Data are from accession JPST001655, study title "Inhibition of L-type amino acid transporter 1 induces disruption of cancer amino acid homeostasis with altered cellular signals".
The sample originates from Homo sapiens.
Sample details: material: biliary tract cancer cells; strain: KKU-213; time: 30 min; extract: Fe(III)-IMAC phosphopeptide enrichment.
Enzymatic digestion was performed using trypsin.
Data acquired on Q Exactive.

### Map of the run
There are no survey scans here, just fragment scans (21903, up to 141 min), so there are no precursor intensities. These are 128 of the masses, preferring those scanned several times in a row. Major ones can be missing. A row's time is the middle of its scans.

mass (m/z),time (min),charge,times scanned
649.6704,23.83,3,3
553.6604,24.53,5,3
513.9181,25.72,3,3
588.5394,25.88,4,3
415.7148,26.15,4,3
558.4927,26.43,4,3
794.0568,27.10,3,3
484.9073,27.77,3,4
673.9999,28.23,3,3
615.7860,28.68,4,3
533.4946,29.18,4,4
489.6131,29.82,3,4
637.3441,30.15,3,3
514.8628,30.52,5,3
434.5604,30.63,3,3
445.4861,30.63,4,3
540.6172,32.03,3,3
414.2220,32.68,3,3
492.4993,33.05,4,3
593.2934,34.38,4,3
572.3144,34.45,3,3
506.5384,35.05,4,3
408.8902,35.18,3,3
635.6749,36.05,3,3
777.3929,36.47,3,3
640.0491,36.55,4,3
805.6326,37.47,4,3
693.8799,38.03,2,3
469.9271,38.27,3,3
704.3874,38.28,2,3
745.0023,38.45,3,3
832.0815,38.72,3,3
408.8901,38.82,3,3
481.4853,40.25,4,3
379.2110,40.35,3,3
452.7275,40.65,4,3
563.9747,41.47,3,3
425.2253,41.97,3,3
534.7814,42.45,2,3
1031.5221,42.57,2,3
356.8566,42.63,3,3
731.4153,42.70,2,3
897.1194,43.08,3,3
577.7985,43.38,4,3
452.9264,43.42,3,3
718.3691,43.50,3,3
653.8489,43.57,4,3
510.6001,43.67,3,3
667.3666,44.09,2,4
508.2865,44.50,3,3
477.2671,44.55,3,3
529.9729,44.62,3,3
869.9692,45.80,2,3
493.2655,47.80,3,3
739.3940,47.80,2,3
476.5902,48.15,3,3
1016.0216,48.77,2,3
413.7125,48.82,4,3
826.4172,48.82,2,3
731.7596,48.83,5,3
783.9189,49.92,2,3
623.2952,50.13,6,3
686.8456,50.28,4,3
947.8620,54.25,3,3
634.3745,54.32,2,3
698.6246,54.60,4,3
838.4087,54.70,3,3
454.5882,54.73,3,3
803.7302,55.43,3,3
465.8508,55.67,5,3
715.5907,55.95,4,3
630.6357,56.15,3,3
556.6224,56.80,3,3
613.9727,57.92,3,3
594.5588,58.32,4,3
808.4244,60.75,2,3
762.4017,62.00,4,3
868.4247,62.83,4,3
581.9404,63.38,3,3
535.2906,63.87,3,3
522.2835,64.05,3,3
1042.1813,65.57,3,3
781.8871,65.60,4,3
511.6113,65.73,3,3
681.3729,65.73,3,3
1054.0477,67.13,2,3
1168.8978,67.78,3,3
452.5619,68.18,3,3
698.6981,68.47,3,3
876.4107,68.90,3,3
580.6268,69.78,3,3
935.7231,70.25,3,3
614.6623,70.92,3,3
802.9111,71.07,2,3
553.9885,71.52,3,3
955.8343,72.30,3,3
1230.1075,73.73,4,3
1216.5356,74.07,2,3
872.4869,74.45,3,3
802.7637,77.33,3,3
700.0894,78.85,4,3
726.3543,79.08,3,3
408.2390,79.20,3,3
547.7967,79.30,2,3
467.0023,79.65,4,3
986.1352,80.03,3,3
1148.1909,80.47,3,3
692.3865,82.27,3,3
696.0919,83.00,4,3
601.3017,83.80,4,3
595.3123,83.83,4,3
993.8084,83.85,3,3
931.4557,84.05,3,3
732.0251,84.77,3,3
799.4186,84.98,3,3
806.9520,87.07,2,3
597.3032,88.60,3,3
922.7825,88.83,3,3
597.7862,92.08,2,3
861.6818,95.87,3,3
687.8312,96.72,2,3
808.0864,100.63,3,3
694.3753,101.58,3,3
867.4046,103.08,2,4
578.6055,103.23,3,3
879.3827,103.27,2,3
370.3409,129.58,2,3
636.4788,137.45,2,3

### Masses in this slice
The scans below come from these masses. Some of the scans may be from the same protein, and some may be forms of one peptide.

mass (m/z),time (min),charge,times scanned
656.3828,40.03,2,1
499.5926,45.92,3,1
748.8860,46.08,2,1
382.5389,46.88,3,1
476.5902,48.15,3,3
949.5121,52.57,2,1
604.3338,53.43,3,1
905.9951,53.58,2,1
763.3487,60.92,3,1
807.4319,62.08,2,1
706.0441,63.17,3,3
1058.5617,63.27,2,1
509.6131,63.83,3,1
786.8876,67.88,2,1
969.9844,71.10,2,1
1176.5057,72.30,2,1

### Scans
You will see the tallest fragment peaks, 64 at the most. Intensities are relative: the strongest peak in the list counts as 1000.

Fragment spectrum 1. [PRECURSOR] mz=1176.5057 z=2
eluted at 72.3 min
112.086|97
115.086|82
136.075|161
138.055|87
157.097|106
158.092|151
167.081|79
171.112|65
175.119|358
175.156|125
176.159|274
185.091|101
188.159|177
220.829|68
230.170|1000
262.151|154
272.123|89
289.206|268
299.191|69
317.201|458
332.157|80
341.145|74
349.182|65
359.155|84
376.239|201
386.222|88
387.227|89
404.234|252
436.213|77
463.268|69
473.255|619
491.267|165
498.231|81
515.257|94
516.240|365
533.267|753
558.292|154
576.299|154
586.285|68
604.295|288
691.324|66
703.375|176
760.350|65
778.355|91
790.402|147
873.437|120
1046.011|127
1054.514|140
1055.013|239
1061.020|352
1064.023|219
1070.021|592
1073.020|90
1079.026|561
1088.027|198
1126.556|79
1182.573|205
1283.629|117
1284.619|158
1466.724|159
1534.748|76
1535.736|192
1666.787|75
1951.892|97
Potential peptides:
#1 [TMT6plex]-SSSMS[Phospho]SLT[Phospho]GAYTSGIPSSSR	low
#2 [TMT6plex]-SSSMS[Phospho]S[Phospho]LTGAYTSGIPSSSR	very low
#3 [TMT6plex]-SSSMSS[Phospho]LT[Phospho]GAYTSGIPSSSR	very low
Localization is not certain.
From: Nuclear envelope pore membrane protein POM 121C (POM121C, A8CG34)
Matched peaks under the best match:
R-NH3 immonium 112.09
Y immonium 136.08
int PS-CO 157.10
y_1-NH3 158.09
int PS-H2O 167.08
int GI 171.11
y_1 175.12
int PS 185.09
tag ion 230.17
y_2 262.15
int PSS 272.12
a_1 289.21
b_1 317.20
y_3-NH3 332.16
y_3 349.18
int PSSS 359.16
a_2 376.24
b_2-H2O 386.22
b_2 404.23
y_4 436.21
a_3 463.27
b_3-H2O 473.26
b_3 491.27
y_5-H2O 515.26
y_5-NH3 516.24
y_5 533.27
b_4-H2O 604.30
b_5-H3PO4 691.32
y_7 703.38
b_6-H3PO4 778.36
y_8 790.40
y_9-H2O 873.44
y_10 1054.51
y_12 1182.57

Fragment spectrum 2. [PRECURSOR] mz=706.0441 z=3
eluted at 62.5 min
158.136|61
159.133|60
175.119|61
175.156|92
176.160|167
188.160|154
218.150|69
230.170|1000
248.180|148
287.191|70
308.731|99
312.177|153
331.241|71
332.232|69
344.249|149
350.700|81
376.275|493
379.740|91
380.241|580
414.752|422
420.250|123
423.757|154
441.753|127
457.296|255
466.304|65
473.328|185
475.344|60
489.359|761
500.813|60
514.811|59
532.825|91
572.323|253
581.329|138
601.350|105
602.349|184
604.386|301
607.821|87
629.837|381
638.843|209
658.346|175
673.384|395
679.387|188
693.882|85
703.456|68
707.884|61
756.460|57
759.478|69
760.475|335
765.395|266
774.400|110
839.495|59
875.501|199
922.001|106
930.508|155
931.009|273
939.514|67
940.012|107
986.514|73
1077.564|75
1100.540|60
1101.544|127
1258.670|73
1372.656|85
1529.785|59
Potential peptides:
#1 [TMT6plex]-GK[TMT6plex]DS[Phospho]LSDDGVDLK[TMT6plex]	high
#2 [TMT6plex]-GK[TMT6plex]DSLS[Phospho]DDGVDLK[TMT6plex]	very low
Localization is not certain.
From: Tyrosine-protein kinase Lyn (LYN, P07948)
Matched peaks under the best match:
tag ion 230.17
b_1 287.19
y_1 376.28
b_3²⁺ 380.24
b_4-H3PO4²⁺ 414.75
y_2 489.36
b_6-H3PO4²⁺ 514.81
b_7-H3PO4²⁺ 572.32
y_3 604.39
b_8-H3PO4²⁺ 629.84
b_9-H3PO4²⁺ 658.35
precursor-H3PO4³⁺ 673.38
y_4 703.46
b_10-H3PO4²⁺ 707.88
b_3 759.48
y_5 760.48
b_11-H3PO4²⁺ 765.40
y_6 875.50
y_8 1077.56
b_8-H3PO4 1258.67
b_11-H3PO4 1529.79

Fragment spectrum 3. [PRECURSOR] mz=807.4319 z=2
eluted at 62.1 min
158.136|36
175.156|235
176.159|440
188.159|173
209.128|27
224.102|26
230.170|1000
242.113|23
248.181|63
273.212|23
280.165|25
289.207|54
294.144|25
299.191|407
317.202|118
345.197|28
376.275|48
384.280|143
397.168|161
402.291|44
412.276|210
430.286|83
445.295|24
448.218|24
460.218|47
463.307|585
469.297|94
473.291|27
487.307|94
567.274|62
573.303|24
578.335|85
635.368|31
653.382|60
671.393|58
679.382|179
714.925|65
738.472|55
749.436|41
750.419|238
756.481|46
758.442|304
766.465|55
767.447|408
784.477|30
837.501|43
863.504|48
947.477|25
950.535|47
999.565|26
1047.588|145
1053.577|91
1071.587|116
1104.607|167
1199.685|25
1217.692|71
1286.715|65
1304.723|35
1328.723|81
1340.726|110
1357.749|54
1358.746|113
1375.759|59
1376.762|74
Potential peptides:
#1 [TMT6plex]-S[Phospho]LGPSLATDK[TMT6plex]S	very high
From: Thioredoxin-related transmembrane protein 1 (TMX1, Q9H3N1)
Matched peaks:
int GPS-H2O 224.10
tag ion 230.17
int GPS 242.11
b_1 397.17
b_2-H3PO4 412.28
y_2-H2O 445.30
y_2 463.31
b_3-H3PO4 469.30
b_3 567.27
y_3 578.34
b_5-H3PO4 653.38
y_4 679.38
y_5 750.42
precursor-H3PO4²⁺ 758.44
b_6-H3PO4 766.47
b_7-H3PO4 837.50
y_6 863.50
y_7 950.54
y_8 1047.59
b_9-H3PO4 1053.58
y_9 1104.61
y_10-H2O 1199.69
y_10 1217.69

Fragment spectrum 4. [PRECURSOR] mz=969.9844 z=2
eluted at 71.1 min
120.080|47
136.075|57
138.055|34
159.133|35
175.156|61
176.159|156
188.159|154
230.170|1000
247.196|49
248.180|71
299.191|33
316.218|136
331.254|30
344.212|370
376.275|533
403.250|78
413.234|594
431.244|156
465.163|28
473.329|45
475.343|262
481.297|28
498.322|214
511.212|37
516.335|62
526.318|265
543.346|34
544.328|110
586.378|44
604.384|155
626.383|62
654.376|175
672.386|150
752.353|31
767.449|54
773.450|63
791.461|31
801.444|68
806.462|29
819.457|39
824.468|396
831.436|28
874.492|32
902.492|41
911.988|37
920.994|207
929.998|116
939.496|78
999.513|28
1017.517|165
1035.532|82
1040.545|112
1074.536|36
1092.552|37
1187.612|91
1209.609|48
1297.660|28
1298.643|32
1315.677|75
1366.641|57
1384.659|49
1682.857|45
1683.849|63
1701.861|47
Potential peptides:
#1 [TMT6plex]-NS[Phospho]IQFTDGYEVK[TMT6plex]	very high
From: Ribosomal protein S6 kinase alpha-3 (RPS6KA3, P51812)
Matched peaks:
F immonium 120.08
Y immonium 136.08
tag ion 230.17
a_1 316.22
b_1 344.21
y_1 376.28
b_2-H3PO4 413.23
int DGYE 465.16
y_2 475.34
b_2 511.21
b_3-H3PO4 526.32
y_3-H2O 586.38
y_3 604.38
b_4-H3PO4 654.38
b_4 752.35
y_4 767.45
b_5-H3PO4 801.44
y_5-H2O 806.46
y_5 824.47
b_6-H3PO4 902.49
precursor-H3PO4²⁺ 920.99
y_6 939.50
b_7-H3PO4 1017.52
y_7 1040.55
b_8-H3PO4 1074.54
y_8 1187.61
y_9-H2O 1297.66
y_9-NH3 1298.64
y_9 1315.68
b_10-H3PO4 1366.64

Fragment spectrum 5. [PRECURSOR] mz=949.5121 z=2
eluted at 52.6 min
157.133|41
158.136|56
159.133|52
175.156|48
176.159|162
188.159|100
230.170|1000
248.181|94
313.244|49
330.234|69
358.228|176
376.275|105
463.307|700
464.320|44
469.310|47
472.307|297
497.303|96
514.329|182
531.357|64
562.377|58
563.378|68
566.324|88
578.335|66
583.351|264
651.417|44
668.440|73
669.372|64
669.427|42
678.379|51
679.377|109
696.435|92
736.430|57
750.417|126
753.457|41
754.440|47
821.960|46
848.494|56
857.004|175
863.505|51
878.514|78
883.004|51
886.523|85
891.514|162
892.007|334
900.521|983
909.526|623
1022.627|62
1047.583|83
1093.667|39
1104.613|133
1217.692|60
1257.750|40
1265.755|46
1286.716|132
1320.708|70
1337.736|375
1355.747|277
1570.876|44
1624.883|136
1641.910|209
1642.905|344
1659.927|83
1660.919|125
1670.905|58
Against scan 3, the neutral mass is about 284.16 Da heavier. The peaks in common include that scan's y_2, y_3, y_4, y_5, y_6, y_8, y_9 and y_10.
Potential peptides:
#1 [TMT6plex]-QRS[Phospho]LGPSLATDK[TMT6plex]S	very high
From: Thioredoxin-related transmembrane protein 1 (TMX1, Q9H3N1)
Matched peaks:
tag ion 230.17
a_1 330.23
b_1 358.23
y_2 463.31
b_2-NH3 497.30
b_2 514.33
y_3 578.34
b_3-H3PO4 583.35
b_11-H3PO4²⁺ 669.37
y_4 679.38
b_4-H3PO4 696.44
y_5 750.42
b_5-H3PO4 753.46
y_6 863.51
precursor-H3PO4²⁺ 900.52
y_8 1047.58
y_9 1104.61
y_10 1217.69
y_11-H3PO4 1286.72
b_11-H3PO4 1337.74

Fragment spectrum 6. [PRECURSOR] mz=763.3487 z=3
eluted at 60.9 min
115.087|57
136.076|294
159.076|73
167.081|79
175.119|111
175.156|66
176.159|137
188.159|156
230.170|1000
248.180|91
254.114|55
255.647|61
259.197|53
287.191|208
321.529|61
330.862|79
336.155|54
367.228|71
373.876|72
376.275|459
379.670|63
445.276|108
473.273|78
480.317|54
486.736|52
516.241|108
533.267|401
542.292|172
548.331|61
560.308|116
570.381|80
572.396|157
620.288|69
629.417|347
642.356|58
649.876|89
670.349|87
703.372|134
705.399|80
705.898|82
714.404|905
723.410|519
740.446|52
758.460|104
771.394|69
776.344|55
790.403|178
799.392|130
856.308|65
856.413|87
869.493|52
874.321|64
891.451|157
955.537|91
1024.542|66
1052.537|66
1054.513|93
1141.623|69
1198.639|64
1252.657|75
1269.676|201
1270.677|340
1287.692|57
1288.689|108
Potential peptides:
#1 [TMT6plex]-SS[Phospho]SM[Oxidation]SSLTGAYTSGIPSSSR	very low
#2 [TMT6plex]-SSS[Phospho]M[Oxidation]SSLTGAYTSGIPSSSR	very low
#3 [TMT6plex]-SSSM[Oxidation]S[Phospho]SLTGAYTSGIPSSSR	very low
#4 [TMT6plex]-S[Phospho]SSM[Oxidation]SSLTGAYTSGIPSSSR	very low
Localization is not certain.
From: Nuclear envelope pore membrane protein POM 121C (POM121C, A8CG34), if the peptide is right
Matched peaks under the best match:
Y immonium 136.08
y_1 175.12
tag ion 230.17
y_5-NH3 516.24
y_5 533.27
b_4-H3PO4 620.29
y_7 703.37
y_8 790.40
b_6-H2O 874.32
y_9 891.45
y_10 1054.51

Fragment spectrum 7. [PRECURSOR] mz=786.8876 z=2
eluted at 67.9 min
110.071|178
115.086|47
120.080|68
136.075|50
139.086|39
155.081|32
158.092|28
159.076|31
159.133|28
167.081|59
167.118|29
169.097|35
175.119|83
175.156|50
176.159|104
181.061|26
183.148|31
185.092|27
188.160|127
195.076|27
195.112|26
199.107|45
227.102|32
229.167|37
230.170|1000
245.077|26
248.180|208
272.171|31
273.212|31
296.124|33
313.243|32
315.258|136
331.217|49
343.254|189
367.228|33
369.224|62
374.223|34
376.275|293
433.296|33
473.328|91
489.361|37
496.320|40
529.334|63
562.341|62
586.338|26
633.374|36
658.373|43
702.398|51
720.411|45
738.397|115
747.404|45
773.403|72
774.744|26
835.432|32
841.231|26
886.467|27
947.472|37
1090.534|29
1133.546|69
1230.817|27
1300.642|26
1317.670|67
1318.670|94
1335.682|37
Potential peptides:
#1 [TMT6plex]-LWEDS[Phospho]AGEK[TMT6plex]	very high
From: Protein polybromo-1 (PBRM1, Q86U86)
Matched peaks:
tag ion 230.17
a_1 315.26
b_1 343.25
y_1 376.28
b_2 529.33
y_3 562.34
y_4 633.37
b_3 658.37
y_5-H3PO4 702.40
b_4 773.40

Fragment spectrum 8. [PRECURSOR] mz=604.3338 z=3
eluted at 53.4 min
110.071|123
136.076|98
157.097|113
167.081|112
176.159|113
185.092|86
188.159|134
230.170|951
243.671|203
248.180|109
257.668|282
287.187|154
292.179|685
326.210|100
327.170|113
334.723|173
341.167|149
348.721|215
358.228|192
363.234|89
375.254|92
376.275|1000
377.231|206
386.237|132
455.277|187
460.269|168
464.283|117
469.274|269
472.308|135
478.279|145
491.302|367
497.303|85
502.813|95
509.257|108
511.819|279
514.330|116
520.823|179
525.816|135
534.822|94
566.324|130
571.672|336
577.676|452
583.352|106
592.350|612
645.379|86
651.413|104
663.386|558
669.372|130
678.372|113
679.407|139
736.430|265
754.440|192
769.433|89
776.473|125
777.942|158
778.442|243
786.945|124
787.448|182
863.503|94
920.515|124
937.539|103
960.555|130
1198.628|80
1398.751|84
Relative to scan 5, the neutral mass is about 87.03 Da lighter. Shared peaks include scan 5's b_1 and b_2. Moved by the same mass: scan 5's y_2 to 376.28 (y_1 here), y_3 to 491.30 (y_2 here), y_4 to 592.35 (y_3 here), y_5 to 663.39 (y_4 here), y_6 to 776.47 (y_5 here).
Potential peptides:
#1 [TMT6plex]-QRS[Phospho]LGPSLATDK[TMT6plex]	very high
From: Thioredoxin-related transmembrane protein 1 (TMX1, Q9H3N1)
Matched peaks:
int PS-CO 157.10
int PS-H2O 167.08
int PS 185.09
tag ion 230.17
b_2²⁺ 257.67
b_3-H3PO4²⁺ 292.18
b_3²⁺ 341.17
b_4-H3PO4²⁺ 348.72
b_1 358.23
y_1 376.28
b_5-H3PO4²⁺ 377.23
b_7-H3PO4²⁺ 469.27
y_2 491.30
b_2-NH3 497.30
b_7-H2O²⁺ 509.26
b_2 514.33
b_8-H3PO4²⁺ 525.82
precursor-H3PO4³⁺ 571.67
b_3-H3PO4 583.35
y_3 592.35
y_4-H2O 645.38
y_4 663.39
b_11-H3PO4²⁺ 669.37
y_5 776.47
y_6 863.50
b_7-H3PO4 937.54
y_7 960.56

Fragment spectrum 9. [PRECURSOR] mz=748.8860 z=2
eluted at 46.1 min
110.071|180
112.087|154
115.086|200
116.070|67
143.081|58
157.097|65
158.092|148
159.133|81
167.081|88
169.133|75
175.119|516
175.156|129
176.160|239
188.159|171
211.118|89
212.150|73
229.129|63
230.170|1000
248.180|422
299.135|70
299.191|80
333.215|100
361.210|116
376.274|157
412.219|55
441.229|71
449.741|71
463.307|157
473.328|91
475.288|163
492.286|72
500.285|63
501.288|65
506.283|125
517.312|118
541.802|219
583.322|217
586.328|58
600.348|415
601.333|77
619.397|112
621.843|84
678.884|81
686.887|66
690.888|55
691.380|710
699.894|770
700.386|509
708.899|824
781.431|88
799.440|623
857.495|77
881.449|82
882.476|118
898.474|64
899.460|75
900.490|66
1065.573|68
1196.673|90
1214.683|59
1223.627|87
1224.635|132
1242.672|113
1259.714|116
Potential peptides:
#1 [TMT6plex]-MRT[Phospho]PSNLAAAR	high
From: Protein polybromo-1 (PBRM1, Q86U86)
Matched peaks:
R-NH3 immonium 112.09
y_1-NH3 158.09
y_1 175.12
y_2-NH3 229.13
tag ion 230.17
int PSN 299.14
a_1 333.22
b_1 361.21
int PSNL 412.22
b_6-H3PO4²⁺ 449.74
b_2-NH3 500.29
b_7-H3PO4²⁺ 506.28
b_2 517.31
b_8-H3PO4²⁺ 541.80
b_3-H3PO4 600.35
precursor-H3PO4²⁺ 699.89
y_8-H2O 781.43
y_8 799.44
y_9-H3PO4 882.48
b_6-H3PO4 898.47

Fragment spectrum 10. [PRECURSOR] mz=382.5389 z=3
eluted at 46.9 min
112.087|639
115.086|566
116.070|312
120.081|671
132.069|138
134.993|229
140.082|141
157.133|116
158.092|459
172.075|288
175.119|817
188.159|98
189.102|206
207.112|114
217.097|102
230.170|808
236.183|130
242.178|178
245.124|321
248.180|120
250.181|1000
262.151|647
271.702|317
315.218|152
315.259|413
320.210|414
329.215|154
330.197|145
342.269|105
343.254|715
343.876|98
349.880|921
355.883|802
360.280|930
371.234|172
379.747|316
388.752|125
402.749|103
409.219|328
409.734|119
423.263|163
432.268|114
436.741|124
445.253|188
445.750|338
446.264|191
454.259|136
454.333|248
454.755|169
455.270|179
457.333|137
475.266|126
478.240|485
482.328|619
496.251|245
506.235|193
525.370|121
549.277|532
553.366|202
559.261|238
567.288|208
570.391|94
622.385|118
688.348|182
Potential peptides:
#1 [TMT6plex]-LRAS[Phospho]FSR	very high
From: Pleckstrin homology domain-containing family N member 1 (PLEKHN1, Q494U1)
Matched peaks:
R-NH3 immonium 112.09
F immonium 120.08
y_1-NH3 158.09
y_1 175.12
tag ion 230.17
y_2-NH3 245.12
b_2²⁺ 250.18
y_2 262.15
a_1 315.26
b_4-H3PO4²⁺ 320.21
b_1 343.25
precursor-H3PO4³⁺ 349.88
y_3 409.22
y_4-H3PO4 478.24
b_2-NH3 482.33
y_5-H3PO4 549.28
b_3-NH3 553.37
b_3 570.39

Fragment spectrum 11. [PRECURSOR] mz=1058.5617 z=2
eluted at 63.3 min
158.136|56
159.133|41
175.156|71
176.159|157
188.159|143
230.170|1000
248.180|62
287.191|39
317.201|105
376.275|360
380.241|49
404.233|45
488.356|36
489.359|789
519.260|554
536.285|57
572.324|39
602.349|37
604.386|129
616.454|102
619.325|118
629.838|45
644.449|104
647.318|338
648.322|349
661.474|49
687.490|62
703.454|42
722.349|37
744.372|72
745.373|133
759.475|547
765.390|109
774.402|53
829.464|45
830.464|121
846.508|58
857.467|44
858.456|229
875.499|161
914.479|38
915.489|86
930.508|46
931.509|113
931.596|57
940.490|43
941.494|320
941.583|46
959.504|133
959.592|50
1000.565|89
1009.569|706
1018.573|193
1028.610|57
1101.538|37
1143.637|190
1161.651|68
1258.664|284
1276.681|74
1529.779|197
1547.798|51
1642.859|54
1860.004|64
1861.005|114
The same neutral mass as scan 2, at another charge. A modification may sit on another residue here, which would move the fragments between the two sites. Shared peaks include that scan's b_1, b_3, y_1, y_2, y_3, y_4 and y_6.
Potential peptides:
#1 [TMT6plex]-GK[TMT6plex]DSLS[Phospho]DDGVDLK[TMT6plex]	very high
From: Tyrosine-protein kinase Lyn (LYN, P07948)
Matched peaks:
tag ion 230.17
b_1 287.19
y_1 376.28
y_2 489.36
b_7-H3PO4²⁺ 572.32
y_3 604.39
a_2 616.45
b_8-H3PO4²⁺ 629.84
b_2 644.45
y_4 703.45
b_3 759.48
b_11-H3PO4²⁺ 765.39
b_4 846.51
y_6 875.50
a_5 931.60
b_5-H2O 941.58
b_5 959.59
precursor-H3PO4²⁺ 1009.57
b_6-H3PO4 1028.61
b_7-H3PO4 1143.64
b_8-H3PO4 1258.66
b_11-H3PO4 1529.78
b_12-H3PO4 1642.86

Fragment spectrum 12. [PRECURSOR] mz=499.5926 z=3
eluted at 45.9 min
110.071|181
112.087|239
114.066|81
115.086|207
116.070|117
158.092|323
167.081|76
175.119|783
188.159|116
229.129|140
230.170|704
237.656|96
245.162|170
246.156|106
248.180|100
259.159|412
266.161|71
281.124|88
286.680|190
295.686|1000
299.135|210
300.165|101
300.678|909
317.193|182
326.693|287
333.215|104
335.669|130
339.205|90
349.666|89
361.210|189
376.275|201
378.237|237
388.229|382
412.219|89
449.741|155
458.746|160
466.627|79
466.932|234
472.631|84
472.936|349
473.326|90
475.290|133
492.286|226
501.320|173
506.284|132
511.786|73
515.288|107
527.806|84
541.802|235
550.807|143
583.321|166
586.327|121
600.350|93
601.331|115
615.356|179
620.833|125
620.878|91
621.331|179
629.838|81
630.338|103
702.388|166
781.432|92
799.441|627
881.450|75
Same neutral mass as scan 9, in a different charge state and at about the same time. Shared peaks include that scan's b_1, y_1 and y_8.
Potential peptides:
#1 [TMT6plex]-MRT[Phospho]PSNLAAAR	very high
From: Protein polybromo-1 (PBRM1, Q86U86)
Matched peaks:
R-NH3 immonium 112.09
y_1-NH3 158.09
y_1 175.12
y_2-NH3 229.13
tag ion 230.17
y_2 246.16
b_2²⁺ 259.16
int PSN-H2O 281.12
int PSN 299.14
y_3-NH3 300.17
b_3-H3PO4²⁺ 300.68
y_3 317.19
a_1 333.22
b_3²⁺ 349.67
b_1 361.21
y_4 388.23
int PSNL 412.22
b_6-H3PO4²⁺ 449.74
precursor-H3PO4³⁺ 466.93
b_7-H3PO4²⁺ 506.28
b_8-H3PO4²⁺ 541.80
b_3-H3PO4 600.35
y_6 615.36
y_7 702.39
y_8-H2O 781.43
y_8 799.44

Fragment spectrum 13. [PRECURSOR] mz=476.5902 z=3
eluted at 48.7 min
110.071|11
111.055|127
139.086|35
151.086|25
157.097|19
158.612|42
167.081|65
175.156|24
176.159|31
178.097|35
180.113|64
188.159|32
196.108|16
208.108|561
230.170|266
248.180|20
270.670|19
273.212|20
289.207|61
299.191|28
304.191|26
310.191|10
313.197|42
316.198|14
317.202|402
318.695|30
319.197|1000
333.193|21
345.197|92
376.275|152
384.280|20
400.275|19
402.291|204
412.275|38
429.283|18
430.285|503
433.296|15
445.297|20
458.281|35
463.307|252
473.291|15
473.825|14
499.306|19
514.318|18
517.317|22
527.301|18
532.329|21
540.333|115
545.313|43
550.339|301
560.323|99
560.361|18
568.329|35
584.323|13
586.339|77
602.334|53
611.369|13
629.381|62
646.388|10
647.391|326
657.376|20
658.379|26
Potential peptides:
#1 [TMT6plex]-SLSS[Phospho]PPSSK[TMT6plex]	very high
From: Nuclear factor 1 B-type (NFIB, O00712)
Matched peaks:
tag ion 230.17
a_1 289.21
b_1 317.20
y_1 376.28
a_2 402.29
b_2-H2O 412.28
b_2 430.29
y_2-H2O 445.30
y_2 463.31
b_3-H2O 499.31
b_3 517.32
y_3-H2O 532.33
y_3 550.34
b_4-H3PO4 586.34
y_4-H2O 629.38
y_4 647.39

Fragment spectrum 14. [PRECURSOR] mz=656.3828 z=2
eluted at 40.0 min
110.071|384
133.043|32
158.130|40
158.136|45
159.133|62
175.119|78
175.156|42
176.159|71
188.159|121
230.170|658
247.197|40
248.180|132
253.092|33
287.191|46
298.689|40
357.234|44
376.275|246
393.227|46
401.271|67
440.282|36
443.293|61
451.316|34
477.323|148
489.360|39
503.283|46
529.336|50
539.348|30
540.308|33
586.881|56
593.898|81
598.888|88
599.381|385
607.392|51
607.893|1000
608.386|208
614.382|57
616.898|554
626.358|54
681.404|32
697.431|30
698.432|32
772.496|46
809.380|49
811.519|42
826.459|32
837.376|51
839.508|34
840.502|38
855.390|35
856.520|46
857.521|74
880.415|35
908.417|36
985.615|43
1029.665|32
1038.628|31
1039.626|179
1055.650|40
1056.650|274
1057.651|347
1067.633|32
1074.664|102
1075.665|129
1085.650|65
Potential peptides:
#1 [TMT6plex]-GRGGS[Phospho]VIK[TMT6plex]	high
From: Sprouty-related, EVH1 domain-containing protein 2 (SPRED2, Q7Z698)
Matched peaks:
tag ion 230.17
b_1 287.19
y_1 376.28
b_2 443.29
y_2 489.36
b_4-NH3 540.31
precursor-H3PO4²⁺ 607.39
b_5-H3PO4 626.36

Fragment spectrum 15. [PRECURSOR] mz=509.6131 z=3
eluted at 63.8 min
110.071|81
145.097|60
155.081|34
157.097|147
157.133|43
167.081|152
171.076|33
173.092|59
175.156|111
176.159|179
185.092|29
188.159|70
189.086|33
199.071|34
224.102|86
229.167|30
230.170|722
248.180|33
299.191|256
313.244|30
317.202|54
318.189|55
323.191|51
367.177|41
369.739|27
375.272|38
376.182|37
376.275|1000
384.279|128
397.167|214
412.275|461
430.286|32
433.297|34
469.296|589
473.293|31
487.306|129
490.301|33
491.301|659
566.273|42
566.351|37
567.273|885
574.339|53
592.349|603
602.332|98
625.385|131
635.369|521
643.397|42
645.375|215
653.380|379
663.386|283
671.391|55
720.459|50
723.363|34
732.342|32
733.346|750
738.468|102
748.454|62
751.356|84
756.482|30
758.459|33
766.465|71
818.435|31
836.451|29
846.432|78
Relative to scan 3, the neutral mass is about 87.03 Da lighter. The peaks in common include scan 3's b_1 and b_3. Moved by the same mass: scan 3's y_2 to 376.28 (y_1 here), y_3 to 491.30 (y_2 here), y_4 to 592.35 (y_3 here), y_5 to 663.39 (y_4 here).
Potential peptides:
#1 [TMT6plex]-S[Phospho]LGPSLATDK[TMT6plex]	very high
From: Thioredoxin-related transmembrane protein 1 (TMX1, Q9H3N1)
Matched peaks:
int AT-CO 145.10
int GP 155.08
int PS-CO 157.10
int PS-H2O 167.08
int AT 173.09
int PS 185.09
tag ion 230.17
y_4-H2O²⁺ 323.19
y_1 376.28
b_1 397.17
b_2-H3PO4 412.28
b_3-H3PO4 469.30
y_2-H2O 473.29
y_2 491.30
b_4-H3PO4 566.35
b_3 567.27
y_3-H2O 574.34
y_3 592.35
y_4-H2O 645.38
b_5-H3PO4 653.38
y_4 663.39
a_5 723.36
b_5-H2O 733.35
b_5 751.36
y_5-H2O 758.46
b_6-H3PO4 766.47
b_6-H2O 846.43

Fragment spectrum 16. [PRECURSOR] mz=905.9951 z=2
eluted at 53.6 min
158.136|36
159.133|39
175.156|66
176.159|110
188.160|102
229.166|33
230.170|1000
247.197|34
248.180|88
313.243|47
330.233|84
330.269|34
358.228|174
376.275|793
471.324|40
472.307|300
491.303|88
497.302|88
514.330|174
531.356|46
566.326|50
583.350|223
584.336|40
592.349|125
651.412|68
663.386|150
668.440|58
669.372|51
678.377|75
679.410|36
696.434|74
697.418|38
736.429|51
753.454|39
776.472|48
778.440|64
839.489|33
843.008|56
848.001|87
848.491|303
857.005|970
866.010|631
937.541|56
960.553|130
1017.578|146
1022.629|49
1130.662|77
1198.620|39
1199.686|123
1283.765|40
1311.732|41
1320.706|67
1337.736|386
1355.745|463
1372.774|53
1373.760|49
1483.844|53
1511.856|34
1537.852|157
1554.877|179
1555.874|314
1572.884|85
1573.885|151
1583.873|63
Same neutral mass as scan 8, at another charge and at about the same time. The peaks in common include scan 8's b_1, b_2, y_1, y_2, y_3, y_4, y_5 and y_7.
Potential peptides:
#1 [TMT6plex]-QRS[Phospho]LGPSLATDK[TMT6plex]	very high
From: Thioredoxin-related transmembrane protein 1 (TMX1, Q9H3N1)
Matched peaks:
tag ion 230.17
a_1 330.23
b_1 358.23
y_1 376.28
y_2 491.30
b_2-NH3 497.30
b_2 514.33
b_3-H3PO4 583.35
y_3 592.35
y_4 663.39
b_11-H3PO4²⁺ 669.37
b_4-H3PO4 696.43
b_5-H3PO4 753.45
y_5 776.47
precursor-H3PO4²⁺ 857.01
b_7-H3PO4 937.54
y_7 960.55
y_8 1017.58
y_9 1130.66
y_10-H3PO4 1199.69
b_11-H3PO4 1337.74

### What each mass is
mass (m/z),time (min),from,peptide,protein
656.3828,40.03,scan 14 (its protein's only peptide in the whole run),[TMT6plex]-GRGGS[Phospho]VIK[TMT6plex],SPRED2 (rests on one peptide)
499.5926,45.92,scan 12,[TMT6plex]-MRT[Phospho]PSNLAAAR,PBRM1
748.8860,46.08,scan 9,[TMT6plex]-MRT[Phospho]PSNLAAAR,PBRM1
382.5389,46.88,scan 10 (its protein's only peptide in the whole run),[TMT6plex]-LRAS[Phospho]FSR,PLEKHN1 (rests on one peptide)
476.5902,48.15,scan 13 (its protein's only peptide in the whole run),[TMT6plex]-SLSS[Phospho]PPSSK[TMT6plex],NFIB (rests on one peptide)
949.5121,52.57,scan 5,[TMT6plex]-QRS[Phospho]LGPSLATDK[TMT6plex]S,TMX1
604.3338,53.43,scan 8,[TMT6plex]-QRS[Phospho]LGPSLATDK[TMT6plex],TMX1
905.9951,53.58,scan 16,[TMT6plex]-QRS[Phospho]LGPSLATDK[TMT6plex],TMX1
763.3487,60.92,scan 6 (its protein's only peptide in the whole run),[TMT6plex]-SS[Phospho]SM[Oxidation]SSLTGAYTSGIPSSSR (only a guess),"POM121C, if the peptide is right (rests on one peptide)"
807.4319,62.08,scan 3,[TMT6plex]-S[Phospho]LGPSLATDK[TMT6plex]S,TMX1
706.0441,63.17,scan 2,[TMT6plex]-GK[TMT6plex]DS[Phospho]LSDDGVDLK[TMT6plex] (site uncertain),LYN
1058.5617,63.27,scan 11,[TMT6plex]-GK[TMT6plex]DSLS[Phospho]DDGVDLK[TMT6plex],LYN
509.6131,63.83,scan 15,[TMT6plex]-S[Phospho]LGPSLATDK[TMT6plex],TMX1
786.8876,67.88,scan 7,[TMT6plex]-LWEDS[Phospho]AGEK[TMT6plex],PBRM1
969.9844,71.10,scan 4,[TMT6plex]-NS[Phospho]IQFTDGYEVK[TMT6plex],RPS6KA3
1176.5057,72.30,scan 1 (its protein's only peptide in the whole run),[TMT6plex]-SSSMS[Phospho]SLT[Phospho]GAYTSGIPSSSR (site uncertain),POM121C (rests on one peptide)

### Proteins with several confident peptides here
- Scans 3, 5, 8, 15 and 16: 4 peptides of Thioredoxin-related transmembrane protein 1 (TMX1, Q9H3N1). These scans cover residues 268-280 of its 280 residues.
- Scans 7, 9 and 12: 2 peptides of Protein polybromo-1 (PBRM1, Q86U86). These scans cover residues 299-309 and 983-991 of its 1689 residues.